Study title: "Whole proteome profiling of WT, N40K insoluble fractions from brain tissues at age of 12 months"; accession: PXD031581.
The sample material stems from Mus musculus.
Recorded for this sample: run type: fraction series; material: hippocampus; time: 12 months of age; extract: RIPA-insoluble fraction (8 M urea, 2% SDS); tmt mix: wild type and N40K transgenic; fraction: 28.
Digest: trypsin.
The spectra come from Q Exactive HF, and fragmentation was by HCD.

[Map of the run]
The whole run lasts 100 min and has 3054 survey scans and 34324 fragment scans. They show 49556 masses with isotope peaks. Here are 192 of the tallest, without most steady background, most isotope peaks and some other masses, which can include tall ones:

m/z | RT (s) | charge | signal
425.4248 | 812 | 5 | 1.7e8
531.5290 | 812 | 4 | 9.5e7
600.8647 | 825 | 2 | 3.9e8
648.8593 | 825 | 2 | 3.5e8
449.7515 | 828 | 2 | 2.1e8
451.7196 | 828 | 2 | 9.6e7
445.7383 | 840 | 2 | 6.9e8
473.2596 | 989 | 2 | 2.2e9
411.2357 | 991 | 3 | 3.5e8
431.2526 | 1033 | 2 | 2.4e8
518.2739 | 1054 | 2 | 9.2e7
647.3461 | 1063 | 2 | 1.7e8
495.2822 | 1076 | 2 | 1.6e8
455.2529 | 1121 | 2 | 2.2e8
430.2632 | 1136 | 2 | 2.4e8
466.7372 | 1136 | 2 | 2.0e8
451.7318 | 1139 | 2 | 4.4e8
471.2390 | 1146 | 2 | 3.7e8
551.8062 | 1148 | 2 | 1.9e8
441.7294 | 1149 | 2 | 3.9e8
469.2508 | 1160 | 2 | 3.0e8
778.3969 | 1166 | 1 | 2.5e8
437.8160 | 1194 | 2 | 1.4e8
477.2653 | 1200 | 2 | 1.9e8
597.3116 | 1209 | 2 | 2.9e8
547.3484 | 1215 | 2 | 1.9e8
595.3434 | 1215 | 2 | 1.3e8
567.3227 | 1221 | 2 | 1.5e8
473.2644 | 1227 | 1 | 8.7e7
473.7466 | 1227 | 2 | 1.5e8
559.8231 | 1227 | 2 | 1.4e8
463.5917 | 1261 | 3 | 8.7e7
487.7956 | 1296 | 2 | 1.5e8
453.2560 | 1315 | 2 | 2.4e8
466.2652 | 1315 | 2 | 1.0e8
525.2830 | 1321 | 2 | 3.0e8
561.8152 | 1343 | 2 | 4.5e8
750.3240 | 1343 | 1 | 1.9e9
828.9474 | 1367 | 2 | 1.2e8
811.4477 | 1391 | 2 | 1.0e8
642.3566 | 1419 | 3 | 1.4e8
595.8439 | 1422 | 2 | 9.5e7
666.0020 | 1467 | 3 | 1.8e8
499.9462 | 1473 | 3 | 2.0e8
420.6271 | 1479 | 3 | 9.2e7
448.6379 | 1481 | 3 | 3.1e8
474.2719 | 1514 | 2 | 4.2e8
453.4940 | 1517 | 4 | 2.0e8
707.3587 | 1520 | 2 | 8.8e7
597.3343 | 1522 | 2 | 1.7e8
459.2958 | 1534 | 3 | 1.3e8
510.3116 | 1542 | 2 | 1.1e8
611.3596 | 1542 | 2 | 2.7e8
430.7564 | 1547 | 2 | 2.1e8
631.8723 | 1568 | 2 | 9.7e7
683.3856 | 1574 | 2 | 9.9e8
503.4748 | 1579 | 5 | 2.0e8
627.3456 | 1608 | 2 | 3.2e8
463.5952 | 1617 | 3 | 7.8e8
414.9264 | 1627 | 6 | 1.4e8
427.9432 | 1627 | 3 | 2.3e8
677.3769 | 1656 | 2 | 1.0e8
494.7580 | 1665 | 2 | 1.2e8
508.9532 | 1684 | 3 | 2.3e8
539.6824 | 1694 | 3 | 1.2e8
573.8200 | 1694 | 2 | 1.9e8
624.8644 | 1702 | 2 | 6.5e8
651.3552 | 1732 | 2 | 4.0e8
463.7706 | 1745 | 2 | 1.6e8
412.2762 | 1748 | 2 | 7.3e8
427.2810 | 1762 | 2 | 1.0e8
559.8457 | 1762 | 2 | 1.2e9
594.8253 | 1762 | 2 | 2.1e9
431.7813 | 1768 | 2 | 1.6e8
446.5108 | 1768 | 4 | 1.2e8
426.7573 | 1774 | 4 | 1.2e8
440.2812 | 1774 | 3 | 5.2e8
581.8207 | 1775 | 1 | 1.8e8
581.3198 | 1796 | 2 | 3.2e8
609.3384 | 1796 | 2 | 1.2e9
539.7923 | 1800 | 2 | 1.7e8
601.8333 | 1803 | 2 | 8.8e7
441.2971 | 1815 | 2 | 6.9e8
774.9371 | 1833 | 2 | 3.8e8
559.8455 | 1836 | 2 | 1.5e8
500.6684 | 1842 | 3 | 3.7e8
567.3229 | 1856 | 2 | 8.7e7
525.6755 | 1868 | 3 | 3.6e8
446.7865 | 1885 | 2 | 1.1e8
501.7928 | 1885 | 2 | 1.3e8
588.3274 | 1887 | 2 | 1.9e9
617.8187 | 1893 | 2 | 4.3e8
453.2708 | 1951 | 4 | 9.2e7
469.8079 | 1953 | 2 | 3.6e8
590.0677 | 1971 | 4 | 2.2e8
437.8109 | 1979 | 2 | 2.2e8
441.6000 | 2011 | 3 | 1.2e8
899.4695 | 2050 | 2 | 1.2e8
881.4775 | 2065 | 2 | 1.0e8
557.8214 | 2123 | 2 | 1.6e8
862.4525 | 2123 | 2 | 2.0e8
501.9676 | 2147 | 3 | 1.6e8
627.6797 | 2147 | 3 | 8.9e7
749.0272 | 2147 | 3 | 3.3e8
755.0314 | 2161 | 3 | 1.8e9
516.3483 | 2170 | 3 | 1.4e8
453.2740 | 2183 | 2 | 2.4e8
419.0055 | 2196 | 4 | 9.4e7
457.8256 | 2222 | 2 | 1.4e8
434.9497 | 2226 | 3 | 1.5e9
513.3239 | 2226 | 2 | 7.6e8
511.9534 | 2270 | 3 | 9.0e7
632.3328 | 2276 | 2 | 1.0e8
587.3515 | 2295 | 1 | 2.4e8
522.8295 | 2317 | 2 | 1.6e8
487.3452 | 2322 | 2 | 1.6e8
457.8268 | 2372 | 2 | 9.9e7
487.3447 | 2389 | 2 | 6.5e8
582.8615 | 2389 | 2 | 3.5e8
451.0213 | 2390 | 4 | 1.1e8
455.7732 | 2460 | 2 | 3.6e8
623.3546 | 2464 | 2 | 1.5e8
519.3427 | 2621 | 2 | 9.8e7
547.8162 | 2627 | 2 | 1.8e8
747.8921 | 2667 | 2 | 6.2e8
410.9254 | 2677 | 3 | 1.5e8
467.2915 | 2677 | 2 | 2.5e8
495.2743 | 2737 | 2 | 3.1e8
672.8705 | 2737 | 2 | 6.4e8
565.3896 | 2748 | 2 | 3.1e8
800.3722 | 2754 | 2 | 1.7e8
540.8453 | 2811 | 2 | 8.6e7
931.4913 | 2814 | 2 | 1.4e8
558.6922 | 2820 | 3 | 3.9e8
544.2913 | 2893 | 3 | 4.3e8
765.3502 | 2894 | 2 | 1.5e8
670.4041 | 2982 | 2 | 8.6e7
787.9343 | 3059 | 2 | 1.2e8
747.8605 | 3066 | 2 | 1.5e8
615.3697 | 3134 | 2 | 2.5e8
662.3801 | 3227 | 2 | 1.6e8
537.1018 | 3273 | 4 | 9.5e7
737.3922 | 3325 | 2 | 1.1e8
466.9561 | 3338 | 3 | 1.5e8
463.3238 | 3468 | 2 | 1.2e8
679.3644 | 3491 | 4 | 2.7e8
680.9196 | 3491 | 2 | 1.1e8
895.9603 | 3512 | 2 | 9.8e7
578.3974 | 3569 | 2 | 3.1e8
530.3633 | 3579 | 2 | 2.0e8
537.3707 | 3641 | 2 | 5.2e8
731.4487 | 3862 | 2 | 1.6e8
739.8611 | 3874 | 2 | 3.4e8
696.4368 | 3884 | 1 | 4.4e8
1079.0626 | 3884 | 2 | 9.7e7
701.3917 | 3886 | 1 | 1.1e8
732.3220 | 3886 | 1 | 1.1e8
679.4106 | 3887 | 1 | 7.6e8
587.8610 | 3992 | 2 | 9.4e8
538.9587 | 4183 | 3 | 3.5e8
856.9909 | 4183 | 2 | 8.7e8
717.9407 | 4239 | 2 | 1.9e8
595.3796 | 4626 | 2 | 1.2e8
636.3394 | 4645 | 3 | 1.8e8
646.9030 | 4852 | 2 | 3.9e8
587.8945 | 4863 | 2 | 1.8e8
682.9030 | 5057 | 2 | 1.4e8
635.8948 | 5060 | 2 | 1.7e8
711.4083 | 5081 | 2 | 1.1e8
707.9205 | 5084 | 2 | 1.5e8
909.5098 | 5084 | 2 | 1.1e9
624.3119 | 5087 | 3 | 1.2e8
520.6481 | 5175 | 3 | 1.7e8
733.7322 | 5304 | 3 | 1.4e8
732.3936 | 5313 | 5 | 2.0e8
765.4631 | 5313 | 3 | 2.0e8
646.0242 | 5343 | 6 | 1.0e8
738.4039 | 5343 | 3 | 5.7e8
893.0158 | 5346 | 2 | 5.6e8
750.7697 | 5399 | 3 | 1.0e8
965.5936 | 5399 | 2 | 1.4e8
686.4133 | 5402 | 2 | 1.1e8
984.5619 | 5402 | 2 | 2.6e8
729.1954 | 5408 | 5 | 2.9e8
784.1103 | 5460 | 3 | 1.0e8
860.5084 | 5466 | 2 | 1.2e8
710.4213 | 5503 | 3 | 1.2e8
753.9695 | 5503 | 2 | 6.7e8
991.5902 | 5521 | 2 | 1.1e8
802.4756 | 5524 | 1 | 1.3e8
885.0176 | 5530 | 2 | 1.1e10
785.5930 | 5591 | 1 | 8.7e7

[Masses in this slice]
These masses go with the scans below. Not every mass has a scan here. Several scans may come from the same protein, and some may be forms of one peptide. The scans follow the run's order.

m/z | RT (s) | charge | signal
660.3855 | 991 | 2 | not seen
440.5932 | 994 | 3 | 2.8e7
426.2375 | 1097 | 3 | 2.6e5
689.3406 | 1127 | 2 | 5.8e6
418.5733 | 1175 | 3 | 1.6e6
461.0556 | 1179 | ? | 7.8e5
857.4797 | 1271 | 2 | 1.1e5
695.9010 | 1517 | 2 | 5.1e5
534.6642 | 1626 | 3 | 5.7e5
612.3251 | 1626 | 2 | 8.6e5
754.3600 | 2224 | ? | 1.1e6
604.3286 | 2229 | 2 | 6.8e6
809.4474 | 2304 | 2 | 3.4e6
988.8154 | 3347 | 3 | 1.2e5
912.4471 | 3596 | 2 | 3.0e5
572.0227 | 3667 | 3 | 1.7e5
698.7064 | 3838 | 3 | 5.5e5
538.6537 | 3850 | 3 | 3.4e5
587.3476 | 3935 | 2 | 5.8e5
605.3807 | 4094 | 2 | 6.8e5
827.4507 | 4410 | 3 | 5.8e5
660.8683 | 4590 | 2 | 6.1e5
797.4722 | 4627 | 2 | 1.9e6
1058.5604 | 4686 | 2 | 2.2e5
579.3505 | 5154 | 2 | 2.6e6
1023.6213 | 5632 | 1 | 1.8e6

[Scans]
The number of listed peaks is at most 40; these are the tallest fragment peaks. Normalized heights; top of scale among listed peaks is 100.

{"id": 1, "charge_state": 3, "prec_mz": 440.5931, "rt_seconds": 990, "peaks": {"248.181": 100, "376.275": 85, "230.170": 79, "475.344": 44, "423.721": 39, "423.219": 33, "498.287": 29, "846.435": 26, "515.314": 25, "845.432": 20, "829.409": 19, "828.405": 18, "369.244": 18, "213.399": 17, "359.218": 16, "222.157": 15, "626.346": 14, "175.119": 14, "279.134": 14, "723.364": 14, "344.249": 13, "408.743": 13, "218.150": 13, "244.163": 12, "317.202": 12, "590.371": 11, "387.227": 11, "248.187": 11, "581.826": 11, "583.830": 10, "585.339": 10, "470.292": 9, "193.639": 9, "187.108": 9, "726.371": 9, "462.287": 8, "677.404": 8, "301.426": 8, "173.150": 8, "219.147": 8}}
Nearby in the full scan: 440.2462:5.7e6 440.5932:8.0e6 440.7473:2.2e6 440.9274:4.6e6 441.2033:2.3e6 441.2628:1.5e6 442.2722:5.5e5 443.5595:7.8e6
Matched peaks: 376.275 [y1 +K[+229.1629]], 475.344 [y2 +V], 590.371 [y3 +D], 677.404 [y4 +S], 193.639 [b1^2 +[+229.1629]-R], 515.314 [b2 +E], 845.432 [b5 +QSD], 423.219 [b5^2], 498.287 [b2-17], 626.346 [b3-17], 828.405 [b5-17], 230.170 [whole tag], 829.409 [b5-17 13C]
Top candidate: [+229.1629]-REQSDVK[+229.1629]
Posterior probability: 99%
From: UAP56-interacting factor (Fyttd1, Q91Z49)

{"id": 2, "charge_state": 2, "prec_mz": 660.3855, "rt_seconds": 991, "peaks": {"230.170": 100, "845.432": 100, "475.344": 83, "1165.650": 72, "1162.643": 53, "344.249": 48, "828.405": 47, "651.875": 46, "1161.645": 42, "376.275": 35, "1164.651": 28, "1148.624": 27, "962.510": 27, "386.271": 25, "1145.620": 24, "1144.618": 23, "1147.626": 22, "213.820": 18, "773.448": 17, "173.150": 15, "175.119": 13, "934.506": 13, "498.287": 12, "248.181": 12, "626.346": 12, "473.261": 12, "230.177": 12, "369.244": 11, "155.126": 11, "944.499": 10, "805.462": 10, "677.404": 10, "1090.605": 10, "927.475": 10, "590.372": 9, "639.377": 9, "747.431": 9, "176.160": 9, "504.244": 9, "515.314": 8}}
Same neutral mass as scan 1, at another charge and at about the same time. Recurring here: scan 1's b2, b5, y1, y2, y3 and y4.
Matched peaks: 376.275 [y1 +K[+229.1629]], 475.344 [y2 +V], 590.372 [y3 +D], 677.404 [y4 +S], 805.462 [y5 +Q], 934.506 [y6 +E], 386.271 [b1 +[+229.1629]-R], 515.314 [b2 +E], 845.432 [b5 +QSD], 944.499 [b6 +V], 498.287 [b2-17], 626.346 [b3-17], 828.405 [b5-17], 927.475 [b6-17], 651.875 [precursor-17^2], 230.170 [whole tag]
Top candidate: [+229.1629]-REQSDVK[+229.1629]
Posterior probability: 90%
From: UAP56-interacting factor (Fyttd1, Q91Z49)

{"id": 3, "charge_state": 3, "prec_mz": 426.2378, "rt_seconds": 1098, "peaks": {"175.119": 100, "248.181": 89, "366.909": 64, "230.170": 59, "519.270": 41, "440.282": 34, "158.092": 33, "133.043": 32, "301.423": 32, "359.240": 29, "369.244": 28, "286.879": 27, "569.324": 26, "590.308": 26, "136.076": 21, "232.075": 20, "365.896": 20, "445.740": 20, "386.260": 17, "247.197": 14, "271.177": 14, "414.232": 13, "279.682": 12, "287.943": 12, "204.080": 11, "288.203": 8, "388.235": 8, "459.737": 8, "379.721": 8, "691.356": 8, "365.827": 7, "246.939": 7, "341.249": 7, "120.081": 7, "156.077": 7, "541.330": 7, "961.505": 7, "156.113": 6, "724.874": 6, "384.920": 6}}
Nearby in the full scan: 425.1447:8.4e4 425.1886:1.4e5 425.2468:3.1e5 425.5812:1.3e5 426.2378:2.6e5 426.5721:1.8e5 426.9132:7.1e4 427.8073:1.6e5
Matched peaks: 175.119 [y1 +R], 288.203 [y2 +L], 359.240 [y3 +A], 519.270 [y4 +C[+57.0215]], 590.308 [y5 +A], 691.356 [y6 +T], 379.721 [b5^2], 459.737 [b6^2 +C[+57.0215]], 158.092 [y1-17], 271.177 [y2-17], 440.282 [b2-17], 569.324 [b3-17], 133.043 [C(cam) immonium], 230.170 [whole tag]
Top candidate: [+229.1629]-RAETAC[+57.0215]ALR
Posterior probability: 98%
From: Alpha-1D adrenergic receptor (Adra1d, P97714)

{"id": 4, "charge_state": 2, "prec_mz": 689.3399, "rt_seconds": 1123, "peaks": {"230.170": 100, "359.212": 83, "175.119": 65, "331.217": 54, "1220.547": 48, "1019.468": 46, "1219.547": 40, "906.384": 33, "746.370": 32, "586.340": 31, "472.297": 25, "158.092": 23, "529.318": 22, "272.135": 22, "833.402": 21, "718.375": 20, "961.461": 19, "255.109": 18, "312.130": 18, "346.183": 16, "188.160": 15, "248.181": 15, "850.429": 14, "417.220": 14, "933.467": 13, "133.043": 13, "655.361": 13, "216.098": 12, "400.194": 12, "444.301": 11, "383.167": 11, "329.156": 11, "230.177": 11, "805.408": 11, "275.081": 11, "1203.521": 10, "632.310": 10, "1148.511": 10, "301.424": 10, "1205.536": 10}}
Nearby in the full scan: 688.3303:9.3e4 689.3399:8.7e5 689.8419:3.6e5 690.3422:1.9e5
Matched peaks: 175.119 [y1 +R], 346.183 [y3 +GN], 417.220 [y4 +A], 632.310 [y6 +SQ], 906.384 [y9 +GGC[+57.0215]], 1019.468 [y10 +L], 359.212 [b1 +[+229.1629]-E], 472.297 [b2 +L], 529.318 [b3 +G], 586.340 [b4 +G], 746.370 [b5 +C[+57.0215]], 833.402 [b6 +S], 961.461 [b7 +Q], 158.092 [y1-17], 272.135 [y2-17], 329.156 [y3-17], 400.194 [y4-17], 331.217 [a1], 444.301 [a2], 718.375 [a5], 805.408 [a6], 933.467 [a7], 216.098 [internal-SQ], 275.081 [internal-GGC[+57.0215]], 133.043 [C(cam) immonium], 230.170 [whole tag]
Top candidate: [+229.1629]-ELGGC[+57.0215]SQAGNR
Posterior probability: 99%
From: Arf-GAP domain and FG repeat-containing protein 2 (Agfg2, Q80WC7)

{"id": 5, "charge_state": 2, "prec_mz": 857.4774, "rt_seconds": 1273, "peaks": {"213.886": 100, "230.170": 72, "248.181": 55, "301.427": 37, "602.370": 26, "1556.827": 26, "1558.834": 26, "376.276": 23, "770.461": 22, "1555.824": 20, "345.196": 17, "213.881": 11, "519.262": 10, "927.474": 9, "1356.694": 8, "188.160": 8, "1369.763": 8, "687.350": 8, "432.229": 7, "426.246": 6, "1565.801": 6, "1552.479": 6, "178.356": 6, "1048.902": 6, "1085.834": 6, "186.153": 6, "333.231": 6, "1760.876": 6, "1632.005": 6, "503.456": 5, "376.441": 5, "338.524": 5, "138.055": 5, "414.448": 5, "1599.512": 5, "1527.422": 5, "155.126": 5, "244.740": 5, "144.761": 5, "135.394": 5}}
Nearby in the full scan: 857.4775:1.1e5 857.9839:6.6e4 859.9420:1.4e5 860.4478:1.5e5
Matched peaks: 376.276 [y1 +K[+229.1629]], 602.370 [y3 +PE], 770.461 [y5 +PA], 1369.763 [y11], 345.196 [b1 +[+229.1629]-D], 432.229 [b2 +S], 519.262 [b3 +S], 687.350 [b5 +PA], 927.474 [b7-17], 426.246 [internal-PATR], 230.170 [whole tag]
Top candidate: [+229.1629]-DSSPATRPAPEK[+229.1629]
Posterior probability: 90%
From: Centrosomal protein of 170 kDa protein B (Cep170b, Q80U49)

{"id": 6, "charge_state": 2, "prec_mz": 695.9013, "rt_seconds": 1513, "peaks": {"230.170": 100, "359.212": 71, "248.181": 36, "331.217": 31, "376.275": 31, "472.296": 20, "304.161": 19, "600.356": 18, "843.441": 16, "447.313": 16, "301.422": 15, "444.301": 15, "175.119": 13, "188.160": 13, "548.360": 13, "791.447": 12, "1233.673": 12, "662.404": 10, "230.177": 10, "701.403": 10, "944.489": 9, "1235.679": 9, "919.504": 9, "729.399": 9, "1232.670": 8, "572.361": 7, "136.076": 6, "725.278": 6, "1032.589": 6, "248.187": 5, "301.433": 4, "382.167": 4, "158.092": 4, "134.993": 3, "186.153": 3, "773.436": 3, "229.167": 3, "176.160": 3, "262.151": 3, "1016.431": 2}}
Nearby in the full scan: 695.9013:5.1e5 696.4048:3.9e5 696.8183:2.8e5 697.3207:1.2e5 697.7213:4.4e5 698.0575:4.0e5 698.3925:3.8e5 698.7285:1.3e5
Matched peaks: 376.275 [y1 +K[+229.1629]], 447.313 [y2 +A], 548.360 [y3 +T], 662.404 [y4 +N], 791.447 [y5 +E], 919.504 [y6 +Q], 1032.589 [y7 +I], 359.212 [b1 +[+229.1629]-E], 472.296 [b2 +I], 600.356 [b3 +Q], 729.399 [b4 +E], 843.441 [b5 +N], 944.489 [b6 +T], 773.436 [y5-18], 331.217 [a1], 444.301 [a2], 572.361 [a3], 701.403 [a4], 230.170 [whole tag]
Top candidate: [+229.1629]-EIQENTAK[+229.1629]
Posterior probability: 99%
From: LINE-1 retrotransposable element ORF1 protein (O08905)

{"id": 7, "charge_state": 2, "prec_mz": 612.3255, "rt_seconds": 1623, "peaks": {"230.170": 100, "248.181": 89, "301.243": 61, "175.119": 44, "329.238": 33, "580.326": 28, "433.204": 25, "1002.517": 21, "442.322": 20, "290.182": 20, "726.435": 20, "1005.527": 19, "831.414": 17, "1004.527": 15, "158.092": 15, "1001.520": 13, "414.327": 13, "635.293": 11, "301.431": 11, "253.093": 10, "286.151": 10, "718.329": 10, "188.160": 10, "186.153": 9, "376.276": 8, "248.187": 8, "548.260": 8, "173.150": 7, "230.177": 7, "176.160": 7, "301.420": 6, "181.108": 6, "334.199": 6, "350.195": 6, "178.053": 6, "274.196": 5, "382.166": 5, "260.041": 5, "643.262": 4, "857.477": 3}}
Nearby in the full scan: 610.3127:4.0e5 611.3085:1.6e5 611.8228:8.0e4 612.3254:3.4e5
Matched peaks: 175.119 [y1 +R], 548.260 [y4 +NMQ], 635.293 [y5 +S], 329.238 [b1 +[+229.1629]-V], 442.322 [b2 +L], 158.092 [y1-17], 286.151 [y2-17], 718.329 [y6-64], 831.414 [y7-64], 726.435 [b5-64], 857.477 [b6-64], 301.243 [a1], 414.327 [a2], 580.326 [precursor-64^2], 230.170 [whole tag]
Top candidate: [+229.1629]-VLM[+15.9949]SNMQR
Posterior probability: 99%
From: Microtubule cross-linking factor 3 (Mtcl3, Q6NZL0)

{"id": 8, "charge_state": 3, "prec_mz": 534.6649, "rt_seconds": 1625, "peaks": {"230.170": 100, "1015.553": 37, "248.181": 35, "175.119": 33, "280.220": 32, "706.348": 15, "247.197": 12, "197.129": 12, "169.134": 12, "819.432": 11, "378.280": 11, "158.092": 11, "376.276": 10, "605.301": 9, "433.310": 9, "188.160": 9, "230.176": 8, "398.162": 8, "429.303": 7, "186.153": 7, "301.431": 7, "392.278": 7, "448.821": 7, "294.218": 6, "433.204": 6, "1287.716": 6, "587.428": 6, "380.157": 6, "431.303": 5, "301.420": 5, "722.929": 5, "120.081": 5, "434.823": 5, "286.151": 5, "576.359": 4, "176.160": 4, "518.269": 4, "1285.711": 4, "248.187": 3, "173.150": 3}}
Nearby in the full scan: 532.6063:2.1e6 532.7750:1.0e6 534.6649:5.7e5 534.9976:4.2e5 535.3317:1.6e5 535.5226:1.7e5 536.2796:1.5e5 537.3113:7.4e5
Matched peaks: 175.119 [y1 +R], 518.269 [y4 +SQQ], 605.301 [y5 +S], 706.348 [y6 +T], 819.432 [y7 +L], 1015.553 [y9 +PV], 587.428 [b1 +[+229.1629]-K[+229.1629]], 294.218 [b1^2], 392.278 [b3^2 +PV], 448.821 [b4^2 +L], 158.092 [y1-17], 286.151 [y2-17], 230.170 [whole tag]
Top candidate: [+229.1629]-K[+229.1629]PVLTSSQQR
Posterior probability: 99%
From: BTB/POZ domain-containing protein 8 (Btbd8, D3YUB6)

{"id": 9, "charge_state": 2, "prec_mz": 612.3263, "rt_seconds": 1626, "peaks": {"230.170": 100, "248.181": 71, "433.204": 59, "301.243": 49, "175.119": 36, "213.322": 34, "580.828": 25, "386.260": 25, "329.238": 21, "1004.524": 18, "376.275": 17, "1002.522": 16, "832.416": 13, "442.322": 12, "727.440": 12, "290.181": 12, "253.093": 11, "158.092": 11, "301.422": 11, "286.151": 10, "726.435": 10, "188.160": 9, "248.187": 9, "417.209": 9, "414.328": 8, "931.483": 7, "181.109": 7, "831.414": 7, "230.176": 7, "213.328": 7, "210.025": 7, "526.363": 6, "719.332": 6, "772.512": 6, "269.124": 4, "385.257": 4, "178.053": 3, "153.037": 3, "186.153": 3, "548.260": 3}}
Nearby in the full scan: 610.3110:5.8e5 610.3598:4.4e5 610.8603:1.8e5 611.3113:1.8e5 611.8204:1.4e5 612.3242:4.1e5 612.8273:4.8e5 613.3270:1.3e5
The same precursor as scan 7 and at about the same time. Recurring here: that scan's b1, b2, y1 and y4.
Matched peaks: 175.119 [y1 +R], 548.260 [y4 +NMQ], 329.238 [b1 +[+229.1629]-V], 442.322 [b2 +L], 158.092 [y1-17], 286.151 [y2-17], 831.414 [y7-64], 726.435 [b5-64], 301.243 [a1], 414.328 [a2], 230.170 [whole tag]
Top candidate: [+229.1629]-VLM[+15.9949]SNMQR
Posterior probability: 95%
From: Microtubule cross-linking factor 3 (Mtcl3, Q6NZL0)

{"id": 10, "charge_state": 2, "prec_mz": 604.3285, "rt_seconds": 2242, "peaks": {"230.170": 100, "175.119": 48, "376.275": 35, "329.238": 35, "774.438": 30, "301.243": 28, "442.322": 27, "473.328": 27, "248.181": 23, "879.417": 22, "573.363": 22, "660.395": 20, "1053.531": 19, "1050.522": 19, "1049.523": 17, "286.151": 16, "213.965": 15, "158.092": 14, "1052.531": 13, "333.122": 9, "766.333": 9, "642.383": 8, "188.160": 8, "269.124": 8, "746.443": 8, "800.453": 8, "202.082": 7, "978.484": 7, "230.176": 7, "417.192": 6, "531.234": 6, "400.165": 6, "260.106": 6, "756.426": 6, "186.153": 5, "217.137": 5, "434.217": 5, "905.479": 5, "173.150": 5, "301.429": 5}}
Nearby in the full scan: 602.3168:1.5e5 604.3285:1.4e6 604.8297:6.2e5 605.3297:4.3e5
Relative to scan 7, this peptide measures about 15.99 Da lighter. The peaks in common include that scan's b1, b2 and y1.
Matched peaks: 175.119 [y1 +R], 434.217 [y3 +MQ], 766.333 [y6 +MSN], 879.417 [y7 +L], 329.238 [b1 +[+229.1629]-V], 442.322 [b2 +L], 573.363 [b3 +M], 660.395 [b4 +S], 774.438 [b5 +N], 905.479 [b6 +M], 158.092 [y1-17], 286.151 [y2-17], 417.192 [y3-17], 531.234 [y4-17], 642.383 [b4-18], 756.426 [b5-18], 301.243 [a1], 746.443 [a5], 202.082 [internal-SN], 260.106 [internal-MQ], 333.122 [internal-MSN], 230.170 [whole tag]
Top candidate: [+229.1629]-VLMSNMQR
Posterior probability: 99%
From: Microtubule cross-linking factor 3 (Mtcl3, Q6NZL0)

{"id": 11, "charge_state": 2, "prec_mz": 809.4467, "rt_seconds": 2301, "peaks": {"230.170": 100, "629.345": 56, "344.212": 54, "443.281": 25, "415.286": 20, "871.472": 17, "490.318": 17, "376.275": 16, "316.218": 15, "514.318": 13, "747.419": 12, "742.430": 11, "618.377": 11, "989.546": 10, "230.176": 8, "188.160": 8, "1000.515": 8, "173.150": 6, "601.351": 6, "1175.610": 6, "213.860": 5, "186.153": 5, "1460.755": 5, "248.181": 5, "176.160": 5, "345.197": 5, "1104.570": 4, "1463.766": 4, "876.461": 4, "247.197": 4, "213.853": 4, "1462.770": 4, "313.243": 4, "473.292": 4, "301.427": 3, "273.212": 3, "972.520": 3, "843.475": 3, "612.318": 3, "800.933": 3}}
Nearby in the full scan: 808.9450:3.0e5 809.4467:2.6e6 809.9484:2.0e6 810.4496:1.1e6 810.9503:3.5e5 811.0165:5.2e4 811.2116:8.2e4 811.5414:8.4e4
Matched peaks: 376.275 [y1 +K[+229.1629]], 490.318 [y2 +N], 618.377 [y3 +Q], 747.419 [y4 +E], 876.461 [y5 +E], 989.546 [y6 +L], 1104.570 [y7 +D], 1175.610 [y8 +A], 344.212 [b1 +[+229.1629]-N], 443.281 [b2 +V], 514.318 [b3 +A], 629.345 [b4 +D], 742.430 [b5 +L], 871.472 [b6 +E], 1000.515 [b7 +E], 473.292 [y2-17], 601.351 [y3-17], 972.520 [y6-17], 612.318 [b4-17], 316.218 [a1], 415.286 [a2], 843.475 [a6], 800.933 [precursor-17^2], 230.170 [whole tag]
Top candidate: [+229.1629]-NVADLEEQNK[+229.1629]
Posterior probability: 99%
From: Microtubule cross-linking factor 3 (Mtcl3, Q6NZL0)

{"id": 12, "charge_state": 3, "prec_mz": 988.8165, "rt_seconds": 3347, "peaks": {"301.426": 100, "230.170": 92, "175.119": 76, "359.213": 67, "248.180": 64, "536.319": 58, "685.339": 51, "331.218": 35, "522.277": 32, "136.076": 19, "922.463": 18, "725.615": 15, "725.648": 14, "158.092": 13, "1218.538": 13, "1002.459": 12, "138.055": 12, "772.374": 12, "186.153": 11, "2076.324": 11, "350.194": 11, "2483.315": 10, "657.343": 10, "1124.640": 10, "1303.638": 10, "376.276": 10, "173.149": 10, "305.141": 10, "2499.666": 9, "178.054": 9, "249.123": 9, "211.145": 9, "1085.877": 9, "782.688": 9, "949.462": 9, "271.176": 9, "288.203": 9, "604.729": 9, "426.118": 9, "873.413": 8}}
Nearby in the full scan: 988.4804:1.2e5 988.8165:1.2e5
Matched peaks: 175.119 [y1 +R], 288.203 [y2 +L], 536.319 [y4 +TF], 922.463 [y8], 359.213 [b1 +[+229.1629]-E], 522.277 [b2 +Y], 685.339 [b3 +Y], 772.374 [b4 +S], 873.413 [b5 +T], 1002.459 [b6 +E], 1218.538 [b8 +SE], 158.092 [y1-17], 271.176 [y2-17], 1303.638 [y12-17], 331.218 [a1], 657.343 [a3], 211.145 [internal-PL], 249.123 [internal-TF], 136.076 [Y immonium], 230.170 [whole tag]
Top candidate: [+229.1629]-EYYSTESEPLTNGGQRPSSDTFLR picked at isotope +1
Posterior probability: 85%
Lower-ranked matches: [+229.1629]-EYYSTESEPLTN[+0.9840]GGQRPSSDTFLR, probability 5%
Deamidation and a 13C precursor both add about 1 Da.
From: Bridge-like lipid transfer protein family member 3B (Bltp3b, A2RSJ4)

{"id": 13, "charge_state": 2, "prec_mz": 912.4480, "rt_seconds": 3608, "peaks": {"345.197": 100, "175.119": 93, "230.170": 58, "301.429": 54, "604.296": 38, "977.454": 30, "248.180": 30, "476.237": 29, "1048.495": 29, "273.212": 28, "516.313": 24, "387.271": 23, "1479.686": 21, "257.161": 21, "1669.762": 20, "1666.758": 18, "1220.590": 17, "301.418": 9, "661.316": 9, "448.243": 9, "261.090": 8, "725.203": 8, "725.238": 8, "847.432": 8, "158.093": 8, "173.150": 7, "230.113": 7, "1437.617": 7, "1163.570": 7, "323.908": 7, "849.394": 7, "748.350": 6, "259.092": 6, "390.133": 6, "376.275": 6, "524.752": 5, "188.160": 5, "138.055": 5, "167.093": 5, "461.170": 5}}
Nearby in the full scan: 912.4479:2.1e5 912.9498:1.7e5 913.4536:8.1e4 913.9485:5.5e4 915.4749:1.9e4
Matched peaks: 175.119 [y1 +R], 387.271 [y3 +IV], 516.313 [y4 +E], 847.432 [y7 +AME], 1163.570 [y10 +STQ], 1220.590 [y11 +G], 1479.686 [y13 +MQ], 345.197 [b1 +[+229.1629]-D], 476.237 [b2 +M], 604.296 [b3 +Q], 661.316 [b4 +G], 748.350 [b5 +S], 849.394 [b6 +T], 977.454 [b7 +Q], 1048.495 [b8 +A], 1437.617 [b11 +MEE], 158.093 [y1-17], 257.161 [y2-17], 448.243 [a2], 230.113 [internal-TQ], 259.092 [internal-EE], 261.090 [internal-ME], 390.133 [internal-MEE], 461.170 [internal-AMEE], 230.170 [whole tag]
Top candidate: [+229.1629]-DMQGSTQAMEEIVR
Posterior probability: 99%
From: Dystonin (Dst, Q91ZU6)

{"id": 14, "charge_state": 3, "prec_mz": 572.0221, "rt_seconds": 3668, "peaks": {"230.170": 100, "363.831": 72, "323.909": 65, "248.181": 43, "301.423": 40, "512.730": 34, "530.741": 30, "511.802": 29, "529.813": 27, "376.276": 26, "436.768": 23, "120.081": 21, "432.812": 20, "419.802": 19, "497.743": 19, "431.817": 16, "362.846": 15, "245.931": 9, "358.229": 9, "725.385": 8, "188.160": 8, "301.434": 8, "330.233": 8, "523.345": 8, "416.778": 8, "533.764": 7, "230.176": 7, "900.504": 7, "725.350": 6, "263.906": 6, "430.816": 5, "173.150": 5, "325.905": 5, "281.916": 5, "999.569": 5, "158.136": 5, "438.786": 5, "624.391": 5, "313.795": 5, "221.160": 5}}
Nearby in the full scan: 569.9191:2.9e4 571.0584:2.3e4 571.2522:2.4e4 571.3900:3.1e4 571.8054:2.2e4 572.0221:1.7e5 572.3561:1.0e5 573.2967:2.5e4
Matched peaks: 376.276 [y1 +K[+229.1629]], 523.345 [y2 +F], 624.391 [y3 +T], 900.504 [y5 +EF], 999.569 [y6 +V], 358.229 [b1 +[+229.1629]-Q], 330.233 [a1], 120.081 [F immonium], 230.170 [whole tag]
Top candidate: [+229.1629]-QK[+229.1629]VEFTFK[+229.1629]
Posterior probability: 90%
From: Coiled-coil domain-containing protein 81 (Ccdc81, Q9D5W4)

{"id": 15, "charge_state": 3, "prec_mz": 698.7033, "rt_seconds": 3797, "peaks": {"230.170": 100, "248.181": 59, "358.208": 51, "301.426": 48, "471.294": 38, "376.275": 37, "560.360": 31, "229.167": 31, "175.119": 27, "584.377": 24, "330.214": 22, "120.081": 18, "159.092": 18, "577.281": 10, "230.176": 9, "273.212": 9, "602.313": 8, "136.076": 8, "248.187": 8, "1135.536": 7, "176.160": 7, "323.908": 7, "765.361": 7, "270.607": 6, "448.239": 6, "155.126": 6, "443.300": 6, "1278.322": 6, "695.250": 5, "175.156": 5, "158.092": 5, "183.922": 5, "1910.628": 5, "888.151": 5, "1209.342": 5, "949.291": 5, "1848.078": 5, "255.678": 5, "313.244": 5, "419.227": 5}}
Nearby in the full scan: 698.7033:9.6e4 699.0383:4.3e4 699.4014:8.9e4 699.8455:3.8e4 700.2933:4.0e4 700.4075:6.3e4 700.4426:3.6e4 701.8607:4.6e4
Matched peaks: -
Top candidate: no peptide assigned

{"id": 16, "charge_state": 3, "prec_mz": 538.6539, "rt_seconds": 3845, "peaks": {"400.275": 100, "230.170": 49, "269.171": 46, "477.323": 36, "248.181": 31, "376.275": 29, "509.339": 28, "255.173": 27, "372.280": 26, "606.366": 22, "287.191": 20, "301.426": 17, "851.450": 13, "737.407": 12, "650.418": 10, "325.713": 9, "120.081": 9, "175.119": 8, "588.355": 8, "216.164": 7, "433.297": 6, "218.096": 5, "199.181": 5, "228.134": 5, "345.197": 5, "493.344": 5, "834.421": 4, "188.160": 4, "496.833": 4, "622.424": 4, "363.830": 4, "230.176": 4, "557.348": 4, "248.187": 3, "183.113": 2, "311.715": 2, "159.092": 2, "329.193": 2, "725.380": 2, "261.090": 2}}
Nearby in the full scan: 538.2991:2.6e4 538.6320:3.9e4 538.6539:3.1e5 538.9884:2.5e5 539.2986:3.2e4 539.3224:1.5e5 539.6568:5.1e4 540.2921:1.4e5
Matched peaks: 376.275 [y1 +K[+229.1629]], 477.323 [y2 +T], 606.366 [y3 +E], 737.407 [y4 +M], 851.450 [y5 +N], 287.191 [b1 +[+229.1629]-G], 400.275 [b2 +L], 269.171 [b3^2 +H], 650.418 [b4 +L], 325.713 [b4^2], 588.355 [y3-18], 834.421 [y5-17], 372.280 [a2], 509.339 [a3], 622.424 [a4], 228.134 [internal-LN], 261.090 [internal-ME], 230.170 [whole tag]
Top candidate: [+229.1629]-GLHLLNMETK[+229.1629]
Posterior probability: 99%
From: Krev interaction trapped protein 1 (Krit1, Q6S5J6)

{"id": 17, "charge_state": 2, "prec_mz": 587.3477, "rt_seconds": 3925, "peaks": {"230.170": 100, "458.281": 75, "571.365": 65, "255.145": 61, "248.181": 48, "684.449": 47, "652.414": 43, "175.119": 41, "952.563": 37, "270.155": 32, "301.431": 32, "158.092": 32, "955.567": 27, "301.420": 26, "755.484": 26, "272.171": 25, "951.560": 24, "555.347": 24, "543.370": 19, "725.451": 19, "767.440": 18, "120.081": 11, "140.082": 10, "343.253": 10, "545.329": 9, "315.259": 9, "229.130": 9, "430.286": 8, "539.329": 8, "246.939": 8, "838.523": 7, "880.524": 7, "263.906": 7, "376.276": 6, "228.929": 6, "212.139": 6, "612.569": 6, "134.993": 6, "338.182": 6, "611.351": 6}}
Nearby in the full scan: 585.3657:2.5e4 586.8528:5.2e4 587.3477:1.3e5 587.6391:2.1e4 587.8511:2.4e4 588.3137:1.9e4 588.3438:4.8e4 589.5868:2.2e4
Matched peaks: 175.119 [y1 +R], 272.171 [y2 +P], 343.253 [b1 +[+229.1629]-L], 458.281 [b2 +D], 571.365 [b3 +I], 684.449 [b4 +L], 755.484 [b5 +A], 158.092 [y1-17], 255.145 [y2-17], 539.329 [y5-64], 652.414 [y6-64], 767.440 [y7-64], 838.523 [b6-64], 315.259 [a1], 430.286 [a2], 543.370 [a3], 555.347 [precursor-64^2], 230.170 [whole tag]
Top candidate: [+229.1629]-LDILAM[+15.9949]PR
Posterior probability: 99%
From: Centrosomal protein of 170 kDa protein B (Cep170b, Q80U49)

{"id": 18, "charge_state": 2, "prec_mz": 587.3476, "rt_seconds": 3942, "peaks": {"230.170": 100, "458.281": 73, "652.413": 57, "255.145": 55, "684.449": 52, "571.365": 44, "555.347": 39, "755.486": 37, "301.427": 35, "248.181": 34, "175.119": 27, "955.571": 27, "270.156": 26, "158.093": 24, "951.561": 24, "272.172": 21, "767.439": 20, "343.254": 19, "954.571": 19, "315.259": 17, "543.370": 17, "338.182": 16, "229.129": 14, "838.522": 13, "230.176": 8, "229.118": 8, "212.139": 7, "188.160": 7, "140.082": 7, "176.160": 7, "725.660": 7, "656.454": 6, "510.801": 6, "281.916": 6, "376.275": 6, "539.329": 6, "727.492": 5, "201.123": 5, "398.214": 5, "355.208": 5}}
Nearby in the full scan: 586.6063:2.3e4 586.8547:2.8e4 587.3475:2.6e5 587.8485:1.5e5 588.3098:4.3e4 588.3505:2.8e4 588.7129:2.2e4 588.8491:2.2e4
Same precursor as scan 17 and at about the same time. Recurring here: that scan's b1, b2, b3, b4, b5, y1 and y2.
Matched peaks: 175.119 [y1 +R], 272.172 [y2 +P], 343.254 [b1 +[+229.1629]-L], 458.281 [b2 +D], 571.365 [b3 +I], 684.449 [b4 +L], 755.486 [b5 +A], 158.093 [y1-17], 255.145 [y2-17], 355.208 [y3-64], 539.329 [y5-64], 652.413 [y6-64], 767.439 [y7-64], 838.522 [b6-64], 315.259 [a1], 543.370 [a3], 656.454 [a4], 727.492 [a5], 555.347 [precursor-64^2], 201.123 [internal-DI-28], 229.118 [internal-DI], 230.170 [whole tag]
Top candidate: [+229.1629]-LDILAM[+15.9949]PR
Posterior probability: 99%
From: Centrosomal protein of 170 kDa protein B (Cep170b, Q80U49)

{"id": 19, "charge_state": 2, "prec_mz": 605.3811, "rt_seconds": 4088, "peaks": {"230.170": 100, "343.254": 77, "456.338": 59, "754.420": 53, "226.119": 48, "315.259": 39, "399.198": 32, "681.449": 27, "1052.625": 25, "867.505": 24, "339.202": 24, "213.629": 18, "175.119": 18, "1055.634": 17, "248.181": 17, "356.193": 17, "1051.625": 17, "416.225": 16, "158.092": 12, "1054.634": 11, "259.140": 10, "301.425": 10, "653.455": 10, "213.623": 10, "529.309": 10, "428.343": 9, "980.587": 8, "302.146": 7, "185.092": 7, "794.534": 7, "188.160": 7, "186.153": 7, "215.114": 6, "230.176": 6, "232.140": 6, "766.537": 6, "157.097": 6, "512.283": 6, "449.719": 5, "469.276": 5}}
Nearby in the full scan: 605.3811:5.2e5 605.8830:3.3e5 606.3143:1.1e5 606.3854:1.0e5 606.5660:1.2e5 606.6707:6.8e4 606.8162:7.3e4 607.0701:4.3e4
Matched peaks: 175.119 [y1 +R], 232.140 [y2 +G], 416.225 [y4 +PS], 529.309 [y5 +L], 754.420 [y7 +PQ], 867.505 [y8 +L], 343.254 [b1 +[+229.1629]-L], 456.338 [b2 +L], 681.449 [b4 +PQ], 794.534 [b5 +L], 158.092 [y1-17], 215.114 [y2-17], 302.146 [y3-17], 399.198 [y4-17], 512.283 [y5-17], 315.259 [a1], 428.343 [a2], 653.455 [a4], 766.537 [a5], 157.097 [internal-PS-28], 185.092 [internal-PS], 226.119 [internal-PQ], 339.202 [internal-LPQ], 230.170 [whole tag]
Top candidate: [+229.1629]-LLPQLPSGR
Posterior probability: 99%
From: Centrosomal protein of 170 kDa protein B (Cep170b, Q80U49)

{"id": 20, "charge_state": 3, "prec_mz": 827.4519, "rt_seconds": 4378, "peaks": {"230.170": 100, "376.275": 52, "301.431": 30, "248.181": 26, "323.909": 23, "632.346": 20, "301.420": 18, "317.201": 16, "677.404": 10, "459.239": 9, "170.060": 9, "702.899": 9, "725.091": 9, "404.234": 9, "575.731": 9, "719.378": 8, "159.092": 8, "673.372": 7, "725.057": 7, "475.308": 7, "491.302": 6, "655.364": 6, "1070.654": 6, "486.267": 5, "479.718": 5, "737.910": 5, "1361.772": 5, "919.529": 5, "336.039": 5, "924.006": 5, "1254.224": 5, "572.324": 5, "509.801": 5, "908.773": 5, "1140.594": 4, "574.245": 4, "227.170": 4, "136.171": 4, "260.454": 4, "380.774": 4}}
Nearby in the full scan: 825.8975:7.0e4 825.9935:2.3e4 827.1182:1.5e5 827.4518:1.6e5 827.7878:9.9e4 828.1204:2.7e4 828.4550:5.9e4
Matched peaks: 376.275 [y1 +K[+229.1629]], 491.302 [y2 +D], 677.404 [y4 +SV], 919.529 [y6 +LE], 702.899 [y10^2], 317.201 [b1 +[+229.1629]-S], 404.234 [b2 +S], 632.346 [b4 +VE], 719.378 [b5 +S], 475.308 [a3], 486.267 [internal-RVTE], 230.170 [whole tag]
Top candidate: [+229.1629]-SSVESLQN[+0.9840]RVTELESVDK[+229.1629] picked at isotope +1
Posterior probability: 45%
Lower-ranked matches: [+229.1629]-SSVESLQNRVTELESVDK[+229.1629] picked at isotope +2, probability 40%; [+229.1629]-SSVESLQ[+0.9840]NRVTELESVDK[+229.1629] picked at isotope +1, probability 5%
Deamidation and a 13C precursor both add about 1 Da.
From: TNF receptor-associated factor 3 (Traf3, Q60803)

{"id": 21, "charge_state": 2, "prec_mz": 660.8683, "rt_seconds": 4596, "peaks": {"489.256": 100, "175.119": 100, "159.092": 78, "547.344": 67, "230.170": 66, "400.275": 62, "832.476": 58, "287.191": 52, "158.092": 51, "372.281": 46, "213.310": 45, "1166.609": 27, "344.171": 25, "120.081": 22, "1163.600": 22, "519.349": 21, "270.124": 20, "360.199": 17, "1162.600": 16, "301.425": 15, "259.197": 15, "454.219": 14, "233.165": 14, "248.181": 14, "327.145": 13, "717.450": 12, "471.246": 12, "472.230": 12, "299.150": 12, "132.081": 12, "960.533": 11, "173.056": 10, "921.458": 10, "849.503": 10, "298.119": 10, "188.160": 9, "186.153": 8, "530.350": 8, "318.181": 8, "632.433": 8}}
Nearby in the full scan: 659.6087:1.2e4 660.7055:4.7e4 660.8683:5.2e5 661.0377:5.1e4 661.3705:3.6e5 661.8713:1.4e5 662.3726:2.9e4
Matched peaks: 175.119 [y1 +R], 489.256 [y3 +QW], 921.458 [y7], 287.191 [b1 +[+229.1629]-G], 400.275 [b2 +I], 547.344 [b3 +F], 717.450 [b5 +LG], 832.476 [b6 +D], 960.533 [b7 +Q], 158.092 [y1-17], 344.171 [y2-17], 471.246 [y3-18], 472.230 [y3-17], 259.197 [a1], 372.281 [a2], 519.349 [a3], 173.056 [internal-GD], 318.181 [internal-FLG], 120.081 [F immonium], 159.092 [W immonium], 230.170 [whole tag]
Top candidate: [+229.1629]-GIFLGDQWR
Posterior probability: 99%
From: Pumilio homolog 1 (Pum1, Q80U78)

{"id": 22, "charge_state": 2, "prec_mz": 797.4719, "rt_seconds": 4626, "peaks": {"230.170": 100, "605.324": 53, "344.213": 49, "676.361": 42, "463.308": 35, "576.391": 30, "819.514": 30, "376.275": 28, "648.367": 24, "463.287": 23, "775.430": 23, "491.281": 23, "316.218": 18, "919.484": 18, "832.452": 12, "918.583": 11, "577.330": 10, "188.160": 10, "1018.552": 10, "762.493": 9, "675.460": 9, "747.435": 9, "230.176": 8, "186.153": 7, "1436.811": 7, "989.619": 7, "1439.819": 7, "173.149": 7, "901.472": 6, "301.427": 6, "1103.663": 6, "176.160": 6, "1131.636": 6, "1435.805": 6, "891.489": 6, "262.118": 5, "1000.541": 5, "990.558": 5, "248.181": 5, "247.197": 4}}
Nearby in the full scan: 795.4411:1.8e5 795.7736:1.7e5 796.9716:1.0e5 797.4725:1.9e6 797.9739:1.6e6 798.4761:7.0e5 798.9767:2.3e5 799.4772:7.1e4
Matched peaks: 376.275 [y1 +K[+229.1629]], 463.308 [y2 +S], 576.391 [y3 +L], 675.460 [y4 +V], 762.493 [y5 +S], 819.514 [y6 +G], 918.583 [y7 +V], 989.619 [y8 +A], 1103.663 [y9 +N], 344.213 [b1 +[+229.1629]-N], 491.281 [b2 +F], 605.324 [b3 +N], 676.361 [b4 +A], 775.430 [b5 +V], 832.452 [b6 +G], 919.484 [b7 +S], 1018.552 [b8 +V], 1131.636 [b9 +L], 901.472 [b7-18], 1000.541 [b8-18], 316.218 [a1], 463.287 [a2], 577.330 [a3], 648.367 [a4], 747.435 [a5], 891.489 [a7], 990.558 [a8], 262.118 [internal-FN], 230.170 [whole tag]
Top candidate: [+229.1629]-NFNAVGSVLSK[+229.1629]
Posterior probability: 99%
From: Vacuolar protein sorting-associated protein 33A (Vps33a, Q9D2N9)

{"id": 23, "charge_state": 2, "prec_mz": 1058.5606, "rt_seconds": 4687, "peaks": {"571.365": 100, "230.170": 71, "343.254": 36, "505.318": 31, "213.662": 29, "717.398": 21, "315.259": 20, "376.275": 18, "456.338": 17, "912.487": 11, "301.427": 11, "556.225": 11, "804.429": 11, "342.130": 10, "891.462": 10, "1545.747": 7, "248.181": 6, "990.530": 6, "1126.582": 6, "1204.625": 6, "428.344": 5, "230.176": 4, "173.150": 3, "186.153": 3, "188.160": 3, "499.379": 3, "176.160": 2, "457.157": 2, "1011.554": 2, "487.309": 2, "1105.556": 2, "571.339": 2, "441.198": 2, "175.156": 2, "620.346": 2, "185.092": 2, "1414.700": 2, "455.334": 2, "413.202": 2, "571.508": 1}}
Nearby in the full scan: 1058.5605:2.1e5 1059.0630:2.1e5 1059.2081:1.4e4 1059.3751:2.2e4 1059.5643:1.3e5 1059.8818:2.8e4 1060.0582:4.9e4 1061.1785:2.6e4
Matched peaks: 376.275 [y1 +K[+229.1629]], 505.318 [y2 +E], 620.346 [y3 +D], 717.398 [y4 +P], 804.429 [y5 +S], 891.462 [y6 +S], 990.530 [y7 +V], 1105.556 [y8 +D], 1204.625 [y9 +V], 1545.747 [y12 +PED], 343.254 [b1 +[+229.1629]-L], 456.338 [b2 +L], 571.365 [b3 +D], 912.487 [b6 +PED], 1011.554 [b7 +V], 1126.582 [b8 +D], 487.309 [y2-18], 315.259 [a1], 428.344 [a2], 185.092 [internal-SP], 342.130 [internal-DPE], 441.198 [internal-PEDV], 457.157 [internal-DPED], 556.225 [internal-PEDVD], 230.170 [whole tag]
Top candidate: [+229.1629]-LLDPEDVDVSSPDEK[+229.1629]
Posterior probability: 99%
From: Dystonin (Dst, Q91ZU6)

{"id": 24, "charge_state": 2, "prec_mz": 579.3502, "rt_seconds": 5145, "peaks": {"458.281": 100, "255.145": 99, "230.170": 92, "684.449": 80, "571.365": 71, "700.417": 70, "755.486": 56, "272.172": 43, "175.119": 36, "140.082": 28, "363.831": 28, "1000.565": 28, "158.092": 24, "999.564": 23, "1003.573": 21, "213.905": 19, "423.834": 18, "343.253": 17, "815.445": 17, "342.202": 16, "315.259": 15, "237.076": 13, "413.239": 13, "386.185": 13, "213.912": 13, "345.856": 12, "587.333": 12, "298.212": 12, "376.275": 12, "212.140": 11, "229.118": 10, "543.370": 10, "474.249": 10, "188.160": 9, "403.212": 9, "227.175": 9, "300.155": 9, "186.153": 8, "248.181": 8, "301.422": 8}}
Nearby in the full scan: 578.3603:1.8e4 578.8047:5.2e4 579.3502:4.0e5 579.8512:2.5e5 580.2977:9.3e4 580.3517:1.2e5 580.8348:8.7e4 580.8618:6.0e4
Against scan 18, the neutral mass is about 15.99 Da lighter. Shared peaks include that scan's b1, b2, b3, b4, b5, y1 and y2.
Matched peaks: 175.119 [y1 +R], 272.172 [y2 +P], 403.212 [y3 +M], 474.249 [y4 +A], 587.333 [y5 +L], 700.417 [y6 +I], 815.445 [y7 +D], 343.253 [b1 +[+229.1629]-L], 458.281 [b2 +D], 571.365 [b3 +I], 684.449 [b4 +L], 755.486 [b5 +A], 158.092 [y1-17], 255.145 [y2-17], 386.185 [y3-17], 342.202 [y6-17^2], 315.259 [a1], 543.370 [a3], 227.175 [internal-IL], 229.118 [internal-DI], 298.212 [internal-ILA], 413.239 [internal-DILA], 230.170 [whole tag]
Top candidate: [+229.1629]-LDILAMPR
Posterior probability: 99%
From: Centrosomal protein of 170 kDa protein B (Cep170b, Q80U49)

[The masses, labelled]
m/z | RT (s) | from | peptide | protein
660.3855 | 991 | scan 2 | [+229.1629]-REQSDVK[+229.1629] | Fyttd1
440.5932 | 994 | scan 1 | [+229.1629]-REQSDVK[+229.1629] | Fyttd1
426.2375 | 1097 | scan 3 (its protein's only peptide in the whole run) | [+229.1629]-RAETAC[+57.0215]ALR | Adra1d (rests on one peptide)
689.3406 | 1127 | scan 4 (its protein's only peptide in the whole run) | [+229.1629]-ELGGC[+57.0215]SQAGNR | Agfg2 (rests on one peptide)
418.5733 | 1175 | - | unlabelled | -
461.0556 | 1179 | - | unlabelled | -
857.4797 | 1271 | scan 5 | [+229.1629]-DSSPATRPAPEK[+229.1629] | Cep170b
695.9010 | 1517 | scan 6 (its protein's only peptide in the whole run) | [+229.1629]-EIQENTAK[+229.1629] | LINE-1 retrotransposable element ORF1 protein (O08905) (rests on one peptide)
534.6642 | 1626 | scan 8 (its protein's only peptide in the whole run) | [+229.1629]-K[+229.1629]PVLTSSQQR | Btbd8 (rests on one peptide)
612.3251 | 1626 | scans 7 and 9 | [+229.1629]-VLM[+15.9949]SNMQR | Mtcl3
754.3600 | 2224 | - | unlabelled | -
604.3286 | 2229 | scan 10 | [+229.1629]-VLMSNMQR | Mtcl3
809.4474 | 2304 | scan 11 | [+229.1629]-NVADLEEQNK[+229.1629] | Mtcl3
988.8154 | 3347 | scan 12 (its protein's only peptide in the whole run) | [+229.1629]-EYYSTESEPLTNGGQRPSSDTFLR picked at isotope +1 | Bltp3b (rests on one peptide)
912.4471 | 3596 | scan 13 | [+229.1629]-DMQGSTQAMEEIVR | Dst
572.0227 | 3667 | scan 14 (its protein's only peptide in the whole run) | [+229.1629]-QK[+229.1629]VEFTFK[+229.1629] | Ccdc81 (rests on one peptide)
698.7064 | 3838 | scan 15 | unlabelled | -
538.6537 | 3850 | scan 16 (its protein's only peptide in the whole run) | [+229.1629]-GLHLLNMETK[+229.1629] | Krit1 (rests on one peptide)
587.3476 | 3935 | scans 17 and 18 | [+229.1629]-LDILAM[+15.9949]PR | Cep170b
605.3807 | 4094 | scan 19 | [+229.1629]-LLPQLPSGR | Cep170b
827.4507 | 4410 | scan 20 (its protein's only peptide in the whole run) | [+229.1629]-SSVESLQN[+0.9840]RVTELESVDK[+229.1629] picked at isotope +1 (uncertain) | Traf3 (rests on one peptide)
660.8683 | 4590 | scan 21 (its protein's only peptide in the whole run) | [+229.1629]-GIFLGDQWR | Pum1 (rests on one peptide)
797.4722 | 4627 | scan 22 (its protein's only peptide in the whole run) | [+229.1629]-NFNAVGSVLSK[+229.1629] | Vps33a (rests on one peptide)
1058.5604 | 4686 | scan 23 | [+229.1629]-LLDPEDVDVSSPDEK[+229.1629] | Dst
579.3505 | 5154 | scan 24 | [+229.1629]-LDILAMPR | Cep170b
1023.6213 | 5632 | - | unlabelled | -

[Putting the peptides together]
- Scans 5, 17, 18, 19 and 24: 3 peptides of Centrosomal protein of 170 kDa protein B (Cep170b, Q80U49). These scans cover residues 508-519, 698-706 and 1154-1161 of its 1574 residues.
- Scans 7, 9, 10 and 11: 2 peptides of Microtubule cross-linking factor 3 (Mtcl3, Q6NZL0). These scans cover residues 660-669 and 726-733 of its 945 residues.
- Scans 13 and 23: 2 peptides of Dystonin (Dst, Q91ZU6). These scans cover residues 227-241 and 3618-3631 of its 7393 residues.